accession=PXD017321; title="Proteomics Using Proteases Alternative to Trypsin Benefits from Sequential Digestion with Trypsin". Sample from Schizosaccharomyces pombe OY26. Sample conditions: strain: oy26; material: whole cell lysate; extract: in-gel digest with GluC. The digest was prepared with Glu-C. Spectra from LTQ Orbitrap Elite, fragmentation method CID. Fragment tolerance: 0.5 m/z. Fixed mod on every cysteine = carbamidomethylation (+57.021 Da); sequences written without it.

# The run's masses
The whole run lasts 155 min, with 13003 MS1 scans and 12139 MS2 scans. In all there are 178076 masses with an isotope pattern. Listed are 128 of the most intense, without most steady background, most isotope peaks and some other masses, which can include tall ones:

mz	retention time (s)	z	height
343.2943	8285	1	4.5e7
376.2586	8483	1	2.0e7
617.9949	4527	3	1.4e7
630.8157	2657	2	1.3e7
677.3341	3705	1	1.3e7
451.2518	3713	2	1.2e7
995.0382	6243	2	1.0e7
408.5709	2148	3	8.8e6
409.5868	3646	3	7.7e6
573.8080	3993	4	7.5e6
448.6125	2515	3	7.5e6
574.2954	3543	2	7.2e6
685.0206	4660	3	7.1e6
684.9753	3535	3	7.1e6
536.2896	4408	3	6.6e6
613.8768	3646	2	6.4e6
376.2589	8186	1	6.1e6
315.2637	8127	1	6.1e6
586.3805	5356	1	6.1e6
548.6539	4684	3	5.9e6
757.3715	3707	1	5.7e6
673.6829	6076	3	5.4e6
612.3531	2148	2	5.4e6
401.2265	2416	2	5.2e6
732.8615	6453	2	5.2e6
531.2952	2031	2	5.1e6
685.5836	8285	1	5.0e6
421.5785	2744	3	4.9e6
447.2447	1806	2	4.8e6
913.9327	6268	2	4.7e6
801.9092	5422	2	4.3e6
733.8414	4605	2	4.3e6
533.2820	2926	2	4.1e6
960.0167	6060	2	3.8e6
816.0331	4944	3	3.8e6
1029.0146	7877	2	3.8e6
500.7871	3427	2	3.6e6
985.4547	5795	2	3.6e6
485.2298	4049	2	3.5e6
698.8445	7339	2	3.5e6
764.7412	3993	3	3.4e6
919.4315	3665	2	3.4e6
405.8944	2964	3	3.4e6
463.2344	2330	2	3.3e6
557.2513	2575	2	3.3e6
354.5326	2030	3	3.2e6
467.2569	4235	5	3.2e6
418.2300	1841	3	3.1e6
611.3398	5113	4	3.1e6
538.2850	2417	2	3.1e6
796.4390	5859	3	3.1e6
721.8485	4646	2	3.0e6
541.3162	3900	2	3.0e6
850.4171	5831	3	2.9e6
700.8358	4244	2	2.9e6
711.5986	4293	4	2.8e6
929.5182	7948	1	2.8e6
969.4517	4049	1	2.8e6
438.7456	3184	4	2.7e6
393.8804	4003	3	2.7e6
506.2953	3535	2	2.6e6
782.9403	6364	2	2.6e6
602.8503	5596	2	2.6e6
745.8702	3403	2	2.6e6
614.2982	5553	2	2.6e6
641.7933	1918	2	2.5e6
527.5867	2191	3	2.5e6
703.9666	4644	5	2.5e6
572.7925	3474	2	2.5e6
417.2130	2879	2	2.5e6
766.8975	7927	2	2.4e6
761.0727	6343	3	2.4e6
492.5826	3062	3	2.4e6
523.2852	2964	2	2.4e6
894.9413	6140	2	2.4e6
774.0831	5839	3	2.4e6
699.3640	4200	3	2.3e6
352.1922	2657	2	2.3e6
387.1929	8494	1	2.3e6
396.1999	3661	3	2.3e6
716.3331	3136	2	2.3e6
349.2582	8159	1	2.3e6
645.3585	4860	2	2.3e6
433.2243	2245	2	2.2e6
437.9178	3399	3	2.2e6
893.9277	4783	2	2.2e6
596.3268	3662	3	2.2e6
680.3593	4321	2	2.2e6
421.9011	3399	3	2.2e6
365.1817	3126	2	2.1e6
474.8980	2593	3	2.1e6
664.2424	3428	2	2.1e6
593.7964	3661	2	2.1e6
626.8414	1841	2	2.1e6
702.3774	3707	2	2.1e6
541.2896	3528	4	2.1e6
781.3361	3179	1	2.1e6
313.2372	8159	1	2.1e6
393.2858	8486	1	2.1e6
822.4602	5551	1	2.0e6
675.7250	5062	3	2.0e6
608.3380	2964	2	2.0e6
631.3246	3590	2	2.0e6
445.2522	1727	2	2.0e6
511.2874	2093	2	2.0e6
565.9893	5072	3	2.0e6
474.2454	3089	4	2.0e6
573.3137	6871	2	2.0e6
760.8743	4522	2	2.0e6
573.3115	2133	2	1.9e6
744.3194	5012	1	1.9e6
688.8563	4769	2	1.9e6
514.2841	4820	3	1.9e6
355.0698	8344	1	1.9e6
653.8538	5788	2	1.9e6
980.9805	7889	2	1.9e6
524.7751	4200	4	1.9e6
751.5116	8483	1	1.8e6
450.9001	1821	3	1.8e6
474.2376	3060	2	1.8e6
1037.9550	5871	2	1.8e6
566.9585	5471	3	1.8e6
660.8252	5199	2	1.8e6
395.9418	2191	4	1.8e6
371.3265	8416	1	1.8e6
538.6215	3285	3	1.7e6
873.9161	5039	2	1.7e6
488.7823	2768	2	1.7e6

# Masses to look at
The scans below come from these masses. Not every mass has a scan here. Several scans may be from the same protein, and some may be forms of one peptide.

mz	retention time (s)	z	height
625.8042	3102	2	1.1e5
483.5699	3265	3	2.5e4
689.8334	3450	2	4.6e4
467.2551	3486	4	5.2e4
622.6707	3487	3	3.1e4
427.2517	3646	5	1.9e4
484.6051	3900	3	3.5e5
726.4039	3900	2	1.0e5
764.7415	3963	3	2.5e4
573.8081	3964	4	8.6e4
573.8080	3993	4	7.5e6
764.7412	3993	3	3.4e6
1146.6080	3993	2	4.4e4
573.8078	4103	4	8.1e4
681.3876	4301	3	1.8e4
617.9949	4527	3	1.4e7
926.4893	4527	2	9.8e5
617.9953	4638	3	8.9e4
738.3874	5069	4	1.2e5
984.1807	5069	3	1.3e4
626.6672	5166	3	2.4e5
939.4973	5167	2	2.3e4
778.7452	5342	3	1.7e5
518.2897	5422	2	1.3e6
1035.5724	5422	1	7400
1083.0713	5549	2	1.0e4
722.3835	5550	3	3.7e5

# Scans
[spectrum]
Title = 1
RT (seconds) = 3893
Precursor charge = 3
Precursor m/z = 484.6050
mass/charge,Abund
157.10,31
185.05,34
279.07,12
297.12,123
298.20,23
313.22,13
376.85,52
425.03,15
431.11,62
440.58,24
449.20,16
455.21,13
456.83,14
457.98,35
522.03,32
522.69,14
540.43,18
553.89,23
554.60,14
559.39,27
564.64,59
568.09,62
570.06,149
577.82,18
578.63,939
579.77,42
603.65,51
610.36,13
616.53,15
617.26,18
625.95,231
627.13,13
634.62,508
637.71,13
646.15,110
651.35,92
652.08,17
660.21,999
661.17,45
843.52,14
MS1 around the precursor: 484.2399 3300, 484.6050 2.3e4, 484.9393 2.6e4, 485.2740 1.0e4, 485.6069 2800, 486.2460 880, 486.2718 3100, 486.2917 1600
Sequences that fit: {"AIQKVFARQIYD": "99%"}
Source protein: Enolase 1-1 (eno101, P40370)
Peak identities:
b2	185.05
y2	297.12
b8++	457.98
b9++	522.03
b10++	578.63
y10++	634.62
b11-NH3++ or b11-H2O++	651.35
b11++	660.21

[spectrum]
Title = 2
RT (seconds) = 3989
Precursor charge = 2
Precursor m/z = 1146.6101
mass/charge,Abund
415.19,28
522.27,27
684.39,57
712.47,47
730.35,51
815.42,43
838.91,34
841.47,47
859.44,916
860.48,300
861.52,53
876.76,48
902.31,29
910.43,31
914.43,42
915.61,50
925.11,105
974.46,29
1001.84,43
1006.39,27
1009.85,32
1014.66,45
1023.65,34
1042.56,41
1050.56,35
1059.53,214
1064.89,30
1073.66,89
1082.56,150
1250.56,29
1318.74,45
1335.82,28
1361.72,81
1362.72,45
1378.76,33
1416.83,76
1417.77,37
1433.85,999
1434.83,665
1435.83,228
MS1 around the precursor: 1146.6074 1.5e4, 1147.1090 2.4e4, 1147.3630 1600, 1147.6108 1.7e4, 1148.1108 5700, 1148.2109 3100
Sequences that fit: {"AIQKVFARQIYDSRGNPTVE": "90%"}
Source protein: Enolase 1-1 (eno101, P40370)
Peak identities:
b5-H2O	522.27
a7	730.35
b14++	838.91
y8-H2O	841.47
y8	859.44
y8 isotope	860.48
b8	914.43
y9	974.46
a9	1014.66
b9	1042.56
y11	1250.56
b11	1318.74
y12-NH3	1361.72
y12-NH3 isotope	1362.72
y12	1378.76
b12-NH3	1416.83
b12-NH3 isotope	1417.77
b12	1433.85
b12 isotope	1434.83

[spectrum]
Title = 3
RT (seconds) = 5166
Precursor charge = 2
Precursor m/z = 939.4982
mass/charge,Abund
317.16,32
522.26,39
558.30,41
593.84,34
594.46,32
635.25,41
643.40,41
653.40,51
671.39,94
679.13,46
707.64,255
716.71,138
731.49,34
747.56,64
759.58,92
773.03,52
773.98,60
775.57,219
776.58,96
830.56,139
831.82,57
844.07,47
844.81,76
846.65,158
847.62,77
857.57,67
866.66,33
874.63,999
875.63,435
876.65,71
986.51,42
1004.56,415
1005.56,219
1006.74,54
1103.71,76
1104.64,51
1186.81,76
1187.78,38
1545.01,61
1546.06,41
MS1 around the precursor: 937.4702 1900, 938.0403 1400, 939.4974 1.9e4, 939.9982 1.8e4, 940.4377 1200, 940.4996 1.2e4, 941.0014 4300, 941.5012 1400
Sequences that fit: {"(+26)-TGIHRAIVPSGASTGIWE": "35%", "another sequence or form": "65%"}
Source protein: Enolase 1-1 (eno101, P40370), if the peptide is right
Peak identities:
b15-H2O++	707.64
b15++	716.71
a7	747.56
b16++	773.03
b7	775.57
b7 isotope	776.58
a8	846.65
b8-NH3	857.57
b8	874.63
b8 isotope	875.63
y10-H2O	986.51
y10	1004.56
y10 isotope	1005.56
y11	1103.71
y11 isotope	1104.64
b12	1186.81
b12 isotope	1187.78
b16	1545.01
b16 isotope	1546.06

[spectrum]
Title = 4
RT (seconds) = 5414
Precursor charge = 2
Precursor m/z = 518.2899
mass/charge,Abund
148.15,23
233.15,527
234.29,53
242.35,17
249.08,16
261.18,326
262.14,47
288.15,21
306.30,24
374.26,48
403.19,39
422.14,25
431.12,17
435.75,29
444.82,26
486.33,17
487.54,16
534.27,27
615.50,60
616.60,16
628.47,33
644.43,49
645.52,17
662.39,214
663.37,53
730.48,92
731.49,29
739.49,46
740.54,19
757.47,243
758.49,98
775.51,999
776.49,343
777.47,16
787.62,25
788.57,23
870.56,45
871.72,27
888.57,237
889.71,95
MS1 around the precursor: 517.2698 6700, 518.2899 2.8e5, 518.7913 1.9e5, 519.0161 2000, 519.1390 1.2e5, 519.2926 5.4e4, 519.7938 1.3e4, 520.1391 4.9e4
Sequences that fit: {"FLLKLDGTE": "99%"}
Source protein: Enolase 1-1 (eno101, P40370)
Peak identities:
y1	148.15
a2	233.15
y2	249.08
b2	261.18
y3-H2O	288.15
y3	306.30
b3	374.26
y4-H2O	403.19
y5	534.27
b5	615.50
b5 isotope	616.60
y6-H2O	644.43
y6-H2O isotope	645.52
y6	662.39
y6 isotope	663.37
b6	730.48
b6 isotope	731.49
y7-H2O	757.47
y7-H2O isotope	758.49
y7	775.51
y7 isotope	776.49
b7	787.62
y8 or b8	888.57

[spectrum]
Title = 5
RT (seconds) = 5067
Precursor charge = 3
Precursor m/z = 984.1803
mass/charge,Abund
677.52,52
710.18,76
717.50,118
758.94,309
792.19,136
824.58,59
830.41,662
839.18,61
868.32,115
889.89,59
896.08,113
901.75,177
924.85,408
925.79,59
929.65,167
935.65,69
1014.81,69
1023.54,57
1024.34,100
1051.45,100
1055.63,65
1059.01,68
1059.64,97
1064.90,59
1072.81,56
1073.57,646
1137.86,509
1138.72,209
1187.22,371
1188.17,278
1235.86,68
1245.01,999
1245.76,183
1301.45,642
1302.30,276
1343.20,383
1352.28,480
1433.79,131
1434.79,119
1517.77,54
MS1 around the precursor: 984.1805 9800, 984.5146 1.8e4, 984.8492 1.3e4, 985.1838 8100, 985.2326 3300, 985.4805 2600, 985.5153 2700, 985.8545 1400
Compared with scan 2, this peptide measures about 658.31 Da heavier. The peaks in common include scan 2's b12 and b14++. Shifted by that mass: scan 2's y8 to 1517.77 (y14 here).
Sequences that fit: {"AIQKVFARQIYDSRGNPTVEVDLTTE": "90%"}
Source protein: Enolase 1-1 (eno101, P40370)
Peak identities:
y6	677.52
b12++	717.50
b20+++	758.94
b21+++	792.19
b14++	839.18
b24+++	901.75
b16++	924.85
b18++	1023.54
b19++	1073.57
b20++	1137.86
b21++	1187.22
b22-H2O++	1235.86
b22++	1245.01
b23++	1301.45
b12	1433.79
b12 isotope	1434.79
y14	1517.77

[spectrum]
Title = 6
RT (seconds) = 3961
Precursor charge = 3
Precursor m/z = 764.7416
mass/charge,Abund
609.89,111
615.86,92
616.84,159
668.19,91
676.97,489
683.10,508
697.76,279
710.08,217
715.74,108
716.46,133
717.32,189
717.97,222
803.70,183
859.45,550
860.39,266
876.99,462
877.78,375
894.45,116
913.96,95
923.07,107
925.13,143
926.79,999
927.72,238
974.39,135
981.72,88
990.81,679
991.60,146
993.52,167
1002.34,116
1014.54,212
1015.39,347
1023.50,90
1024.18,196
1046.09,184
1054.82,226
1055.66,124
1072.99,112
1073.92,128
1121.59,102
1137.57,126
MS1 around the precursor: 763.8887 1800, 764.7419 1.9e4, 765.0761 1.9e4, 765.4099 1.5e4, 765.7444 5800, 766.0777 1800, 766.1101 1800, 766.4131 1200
Compared with scan 5, this peptide measures about 658.32 Da lighter. Shared peaks include scan 5's b12++ and b18++. Shifted by that mass: scan 5's y14 to 859.45 (y8 here).
Sequences that fit: {"AIQKVFARQIYDSRGNPTVE": "99%"}
Source protein: Enolase 1-1 (eno101, P40370)
Peak identities:
b16+++ or y11-H2O++	616.84
b18+++	683.10
b12++	717.32
y14++	803.70
y8	859.45
y8 isotope	860.39
y15++	876.99
y16++	926.79
y9	974.39
y17++	990.81
b18++	1023.50
y18++	1054.82
b19++	1072.99
y10	1137.57

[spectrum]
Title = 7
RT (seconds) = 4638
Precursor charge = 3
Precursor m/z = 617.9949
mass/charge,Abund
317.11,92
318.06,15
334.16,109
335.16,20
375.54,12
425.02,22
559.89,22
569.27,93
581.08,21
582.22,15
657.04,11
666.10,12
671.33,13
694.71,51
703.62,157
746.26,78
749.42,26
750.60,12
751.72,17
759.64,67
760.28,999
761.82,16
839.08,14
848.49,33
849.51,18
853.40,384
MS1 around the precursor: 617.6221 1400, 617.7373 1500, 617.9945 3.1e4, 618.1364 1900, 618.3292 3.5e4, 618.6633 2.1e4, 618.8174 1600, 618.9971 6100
Sequences that fit: {"TGIHRAIVPSGASTGIWE": "90%"}
Source protein: Enolase 1-1 (eno101, P40370)
Peak identities:
y2-NH3	317.11
y2	334.16
b8++	425.02
b17+++	569.27
b12++	581.08
b15++	703.62
b7	749.42
b7 isotope	750.60
b16++	760.28
b8	848.49
b8 isotope	849.51
b17++	853.40

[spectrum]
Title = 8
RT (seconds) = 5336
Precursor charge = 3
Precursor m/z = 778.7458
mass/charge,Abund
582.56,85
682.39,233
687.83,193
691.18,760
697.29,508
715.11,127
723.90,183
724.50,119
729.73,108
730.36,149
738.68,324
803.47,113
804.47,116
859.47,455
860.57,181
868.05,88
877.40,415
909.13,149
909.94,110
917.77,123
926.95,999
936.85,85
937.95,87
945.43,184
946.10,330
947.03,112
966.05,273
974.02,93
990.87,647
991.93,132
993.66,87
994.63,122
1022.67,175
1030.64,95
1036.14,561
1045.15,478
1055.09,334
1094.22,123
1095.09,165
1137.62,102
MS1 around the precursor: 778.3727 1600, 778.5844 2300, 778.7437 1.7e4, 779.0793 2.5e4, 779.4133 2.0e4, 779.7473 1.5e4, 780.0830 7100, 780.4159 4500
Against scan 6, this peptide measures about 42.01 Da heavier. Recurring here: scan 6's y8, y10, y14++, y15++, y16++ and y17++. Shifted by that mass, divided by the ion's charge: scan 6's b12++ to 738.68, b19++ to 1094.22.
Sequences that fit: {"(ac)-AIQKVFARQIYDSRGNPTVE": "99%"}
Source protein: Enolase 1-1 (eno101, P40370)
Peak identities:
b12++	738.68
y14++	803.47
y8	859.47
y8 isotope	860.57
y15++	877.40
y16++	926.95
b16++	945.43
y17++	990.87
b19++	1094.22
y10	1137.62

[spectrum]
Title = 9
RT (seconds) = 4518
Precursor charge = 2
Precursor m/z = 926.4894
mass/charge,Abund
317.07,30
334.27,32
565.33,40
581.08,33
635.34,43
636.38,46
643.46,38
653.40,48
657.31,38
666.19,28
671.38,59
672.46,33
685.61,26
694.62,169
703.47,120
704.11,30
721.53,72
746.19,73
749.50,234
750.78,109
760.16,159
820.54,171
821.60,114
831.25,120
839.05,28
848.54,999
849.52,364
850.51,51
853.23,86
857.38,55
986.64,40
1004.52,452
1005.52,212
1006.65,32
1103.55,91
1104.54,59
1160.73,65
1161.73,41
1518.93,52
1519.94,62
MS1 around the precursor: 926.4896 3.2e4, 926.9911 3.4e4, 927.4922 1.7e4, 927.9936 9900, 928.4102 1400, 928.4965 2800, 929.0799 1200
The same neutral mass as scan 7, in a different charge state, but 2 min earlier. Shared peaks include that scan's b7, b8, b15++, b16++, b17++ and y2.
Sequences that fit: {"TGIHRAIVPSGASTGIWE": "99%"}
Source protein: Enolase 1-1 (eno101, P40370)
Peak identities:
y2	334.27
b5	565.33
b6	636.38
b15-H2O++	694.62
b15++	703.47
a7	721.53
b7	749.50
b16++	760.16
a8 or y8	820.54
b8	848.54
b8 isotope	849.52
b17++	853.23
y10-H2O	986.64
y10	1004.52
y10 isotope	1005.52
y11	1103.55
y11 isotope	1104.54
b12	1160.73
b12 isotope	1161.73
b16	1518.93

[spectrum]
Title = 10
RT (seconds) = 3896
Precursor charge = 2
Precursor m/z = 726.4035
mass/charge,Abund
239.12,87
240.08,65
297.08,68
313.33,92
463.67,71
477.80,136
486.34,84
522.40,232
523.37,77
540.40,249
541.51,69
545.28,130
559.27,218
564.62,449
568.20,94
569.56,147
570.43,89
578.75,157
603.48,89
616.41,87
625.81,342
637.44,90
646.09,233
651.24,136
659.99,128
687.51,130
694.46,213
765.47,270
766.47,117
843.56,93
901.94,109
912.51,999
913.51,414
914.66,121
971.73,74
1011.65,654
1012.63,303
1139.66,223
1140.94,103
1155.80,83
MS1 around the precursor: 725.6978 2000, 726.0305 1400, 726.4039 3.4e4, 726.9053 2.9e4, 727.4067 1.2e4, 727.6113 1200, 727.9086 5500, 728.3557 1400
Sequences that fit: {"AIQKVFARQIYD": "99%"}
Source protein: Enolase 1-1 (eno101, P40370)
Peak identities:
y2	297.08
b3	313.33
b5-H2O	522.40
b5	540.40
b5 isotope	541.51
b11++	659.99
b6	687.51
y5	694.46
y6	765.47
y6 isotope	766.47
y7	912.51
y7 isotope	913.51
b8	914.66
y8	1011.65
y8 isotope	1012.63
y9	1139.66
b10	1155.80

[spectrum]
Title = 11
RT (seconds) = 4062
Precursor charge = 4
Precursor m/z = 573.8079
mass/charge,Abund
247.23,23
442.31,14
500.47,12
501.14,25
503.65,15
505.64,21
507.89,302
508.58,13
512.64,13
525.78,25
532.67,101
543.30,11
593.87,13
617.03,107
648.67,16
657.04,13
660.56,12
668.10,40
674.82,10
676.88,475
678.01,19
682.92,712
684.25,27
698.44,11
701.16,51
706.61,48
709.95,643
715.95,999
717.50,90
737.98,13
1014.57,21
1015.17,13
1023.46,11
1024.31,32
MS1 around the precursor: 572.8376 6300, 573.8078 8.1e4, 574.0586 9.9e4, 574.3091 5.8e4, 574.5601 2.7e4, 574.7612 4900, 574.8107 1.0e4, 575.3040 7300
Sequences that fit: {"AIQKVFARQIYDSRGNPTVE": "90%"}
Source protein: Enolase 1-1 (eno101, P40370)
Peak identities:
y2	247.23
b13+++	507.89
y11-H2O++ or b16+++	617.03
b18+++	682.92
b19+++	715.95
b12++	717.50

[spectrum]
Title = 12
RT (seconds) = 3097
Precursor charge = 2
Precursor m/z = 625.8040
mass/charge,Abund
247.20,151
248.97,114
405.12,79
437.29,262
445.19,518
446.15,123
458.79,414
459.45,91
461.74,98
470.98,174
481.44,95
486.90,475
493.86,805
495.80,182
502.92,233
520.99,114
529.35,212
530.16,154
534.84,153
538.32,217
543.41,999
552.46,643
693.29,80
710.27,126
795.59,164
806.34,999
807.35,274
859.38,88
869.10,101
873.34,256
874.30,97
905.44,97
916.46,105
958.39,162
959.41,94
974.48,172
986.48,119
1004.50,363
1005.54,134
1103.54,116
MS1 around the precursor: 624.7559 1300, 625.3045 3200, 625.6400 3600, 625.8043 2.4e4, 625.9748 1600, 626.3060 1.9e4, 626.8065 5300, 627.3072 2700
Compared with scan 6, the neutral mass is about 1041.61 Da lighter. Recurring here: scan 6's y8 and y9. Shifted by that mass, divided by the ion's charge: scan 6's b18++ to 502.92 (b9++ here), b19++ to 552.46 (b10++ here).
Sequences that fit: {"IYDSRGNPTVE": "99%"}
Source protein: Enolase 1-1 (eno101, P40370) (or a close relative)
Peak identities:
y2	247.20
y4	445.19
y4 isotope	446.15
b9++	502.92
b10++	552.46
b7	806.34
b7 isotope	807.35
y8	859.38
y9	974.48
b9-H2O	986.48
b9	1004.50
b9 isotope	1005.54
b10	1103.54

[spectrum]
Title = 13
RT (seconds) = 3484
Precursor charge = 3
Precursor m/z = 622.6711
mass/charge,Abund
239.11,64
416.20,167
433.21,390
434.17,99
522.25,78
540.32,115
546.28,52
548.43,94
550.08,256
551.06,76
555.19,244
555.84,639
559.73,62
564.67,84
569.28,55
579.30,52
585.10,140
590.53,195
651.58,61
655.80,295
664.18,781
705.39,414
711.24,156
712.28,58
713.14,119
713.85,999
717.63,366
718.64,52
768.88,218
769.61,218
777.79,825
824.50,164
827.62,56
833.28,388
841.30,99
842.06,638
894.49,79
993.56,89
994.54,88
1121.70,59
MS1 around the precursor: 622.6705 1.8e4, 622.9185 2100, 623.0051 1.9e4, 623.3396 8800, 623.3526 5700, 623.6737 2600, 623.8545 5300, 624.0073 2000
Against scan 6, this peptide measures about 426.21 Da lighter. Recurring here: scan 6's b12++. Shifted by that mass, divided by the ion's charge: that scan's y8 to 433.21 (y4 here), y9 to 548.43 (y5 here), y10 to 711.24 (y6 here), y14++ to 590.53 (y10++ here), y15++ to 664.18 (y11++ here).
Sequences that fit: {"AIQKVFARQIYDSRGN": "99%"}
Source protein: Enolase 1-1 (eno101, P40370)
Peak identities:
y4-NH3	416.20
y4	433.21
y4 isotope	434.17
b5	540.32
y5	548.43
y9++	555.19
b14+++	559.73
b10-H2O++	569.28
y10++	590.53
y11++	664.18
y6	711.24
y6 isotope	712.28
y12++	713.85
b12++	717.63
y13-NH3++ or y13-H2O++	768.88
y13++	777.79
y7	824.50
y14++	841.30

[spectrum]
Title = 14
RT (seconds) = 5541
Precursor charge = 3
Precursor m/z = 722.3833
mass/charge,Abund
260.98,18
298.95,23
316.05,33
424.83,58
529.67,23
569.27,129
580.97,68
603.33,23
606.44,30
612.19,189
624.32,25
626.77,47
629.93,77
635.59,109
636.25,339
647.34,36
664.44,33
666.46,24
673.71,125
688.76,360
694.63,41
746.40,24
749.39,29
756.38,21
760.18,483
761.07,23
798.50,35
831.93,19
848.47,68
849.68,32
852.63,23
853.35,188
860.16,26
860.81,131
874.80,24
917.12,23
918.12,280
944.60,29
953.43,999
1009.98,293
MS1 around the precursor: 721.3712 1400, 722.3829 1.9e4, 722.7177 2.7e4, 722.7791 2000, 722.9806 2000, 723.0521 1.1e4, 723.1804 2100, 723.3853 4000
Relative to scan 9, this peptide measures about 313.16 Da heavier. Shared peaks include scan 9's b6, b7, b8 and b17++. Moved by the same mass: scan 9's y2 to 647.34 (y5 here).
Sequences that fit: {"TGIHRAIVPSGASTGIWEALE": "99%"}
Source protein: Enolase 1-1 (eno101, P40370)
Peak identities:
y2	260.98
b8++	424.83
b17+++	569.27
b12++	580.97
b18+++	612.19
b13++	624.32
b19+++	635.59
b6	636.25
y5	647.34
b20+++	673.71
y20+++	688.76
b7	749.39
y6 or b16++	760.18
b8	848.47
b17++	853.35
b19++	953.43
b20++	1009.98

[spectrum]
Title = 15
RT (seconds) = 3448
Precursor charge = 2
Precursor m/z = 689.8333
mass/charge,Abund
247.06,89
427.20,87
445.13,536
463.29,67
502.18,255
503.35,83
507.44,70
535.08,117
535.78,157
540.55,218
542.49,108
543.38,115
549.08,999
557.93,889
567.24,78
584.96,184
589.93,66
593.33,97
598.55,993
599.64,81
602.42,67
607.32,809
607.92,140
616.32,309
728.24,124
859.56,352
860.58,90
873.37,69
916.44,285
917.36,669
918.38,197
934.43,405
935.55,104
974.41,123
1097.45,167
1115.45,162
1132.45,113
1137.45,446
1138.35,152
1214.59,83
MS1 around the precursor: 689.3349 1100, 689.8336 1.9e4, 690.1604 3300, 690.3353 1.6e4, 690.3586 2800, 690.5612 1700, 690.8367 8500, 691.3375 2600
Compared with scan 12, this peptide measures about 128.06 Da heavier. The peaks in common include that scan's y2, y4, y8 and y9. Moved by the same mass, divided by the ion's charge: scan 12's b7 to 934.43 (b8 here), b9 to 1132.45 (b10 here), b9++ to 567.24 (b10++ here).
Sequences that fit: {"QIYDSRGNPTVE": "99%"}
Source protein: Enolase 1-1 (eno101, P40370)
Peak identities:
y2	247.06
y4-H2O	427.20
y4	445.13
b4-H2O	502.18
b4-H2O isotope	503.35
b9-H2O++	507.44
b10++	567.24
b5	607.32
y6	616.32
y8	859.56
y8 isotope	860.58
b8-H2O	916.44
b8-NH3	917.36
b8-NH3 isotope	918.38
b8	934.43
b8 isotope	935.55
y9	974.41
b10-NH3	1115.45
b10	1132.45
y10	1137.45
y10 isotope	1138.35
b11-NH3	1214.59

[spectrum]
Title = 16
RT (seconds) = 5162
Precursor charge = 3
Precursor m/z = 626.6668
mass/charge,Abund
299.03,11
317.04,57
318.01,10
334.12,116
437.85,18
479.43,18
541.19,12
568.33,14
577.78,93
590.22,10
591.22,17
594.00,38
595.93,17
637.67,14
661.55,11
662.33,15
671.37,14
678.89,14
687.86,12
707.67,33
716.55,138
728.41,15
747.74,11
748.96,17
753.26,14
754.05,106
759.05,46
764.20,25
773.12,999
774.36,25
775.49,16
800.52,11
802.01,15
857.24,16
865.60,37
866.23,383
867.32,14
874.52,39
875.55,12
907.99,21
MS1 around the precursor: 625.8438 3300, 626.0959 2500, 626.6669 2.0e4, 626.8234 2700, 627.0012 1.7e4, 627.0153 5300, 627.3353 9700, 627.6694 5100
Compared with scan 9, the neutral mass is about 26.01 Da heavier. Recurring here: that scan's y2. Shifted by that mass, divided by the ion's charge: that scan's b8 to 874.52, b15++ to 716.55, b16++ to 773.12, b17++ to 866.23.
Sequences that fit: {"(+26)-TGIHRAIVPSGASTGIWE": "85%", "another sequence or form": "15%"}
Source protein: Enolase 1-1 (eno101, P40370)
Peak identities:
y2	334.12
b17+++	577.78
b12++	594.00
b15++	716.55
b16++	773.12
b17++	866.23
b8	874.52
b8 isotope	875.55

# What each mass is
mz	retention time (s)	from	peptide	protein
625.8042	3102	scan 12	IYDSRGNPTVE	eno101 (or a close relative)
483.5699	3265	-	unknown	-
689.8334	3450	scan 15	QIYDSRGNPTVE	eno101
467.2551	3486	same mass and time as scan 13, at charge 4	AIQKVFARQIYDSRGN	eno101
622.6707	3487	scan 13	AIQKVFARQIYDSRGN	eno101
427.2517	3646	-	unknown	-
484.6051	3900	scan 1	AIQKVFARQIYD	eno101
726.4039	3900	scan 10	AIQKVFARQIYD	eno101
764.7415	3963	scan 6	AIQKVFARQIYDSRGNPTVE	eno101
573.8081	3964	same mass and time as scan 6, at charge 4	AIQKVFARQIYDSRGNPTVE	eno101
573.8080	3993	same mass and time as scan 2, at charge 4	AIQKVFARQIYDSRGNPTVE	eno101
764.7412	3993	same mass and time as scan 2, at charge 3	AIQKVFARQIYDSRGNPTVE	eno101
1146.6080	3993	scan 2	AIQKVFARQIYDSRGNPTVE	eno101
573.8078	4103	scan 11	AIQKVFARQIYDSRGNPTVE	eno101
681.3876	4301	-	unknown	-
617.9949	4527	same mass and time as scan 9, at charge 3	TGIHRAIVPSGASTGIWE	eno101
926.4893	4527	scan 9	TGIHRAIVPSGASTGIWE	eno101
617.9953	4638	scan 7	TGIHRAIVPSGASTGIWE	eno101
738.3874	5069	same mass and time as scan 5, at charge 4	AIQKVFARQIYDSRGNPTVEVDLTTE	eno101
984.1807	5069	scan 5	AIQKVFARQIYDSRGNPTVEVDLTTE	eno101
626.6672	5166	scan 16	(+26)-TGIHRAIVPSGASTGIWE	eno101
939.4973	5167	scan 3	(+26)-TGIHRAIVPSGASTGIWE (only a guess)	eno101, if the peptide is right
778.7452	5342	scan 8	(ac)-AIQKVFARQIYDSRGNPTVE	eno101
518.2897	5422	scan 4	FLLKLDGTE	eno101
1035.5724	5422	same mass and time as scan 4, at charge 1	FLLKLDGTE	eno101
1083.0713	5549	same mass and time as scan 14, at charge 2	TGIHRAIVPSGASTGIWEALE	eno101
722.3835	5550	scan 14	TGIHRAIVPSGASTGIWEALE	eno101

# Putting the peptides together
- Scans 1, 2, 4, 5, 6, 7, 8, 9, 10, 11, 12, 13, 14, 15 and 16: 9 peptides of Enolase 1-1 (eno101, P40370). These scans cover residues 2-48 and 93-101 of its 439 residues. 1 of the peptides could also come from a close relative. Scan 3 may belong here too.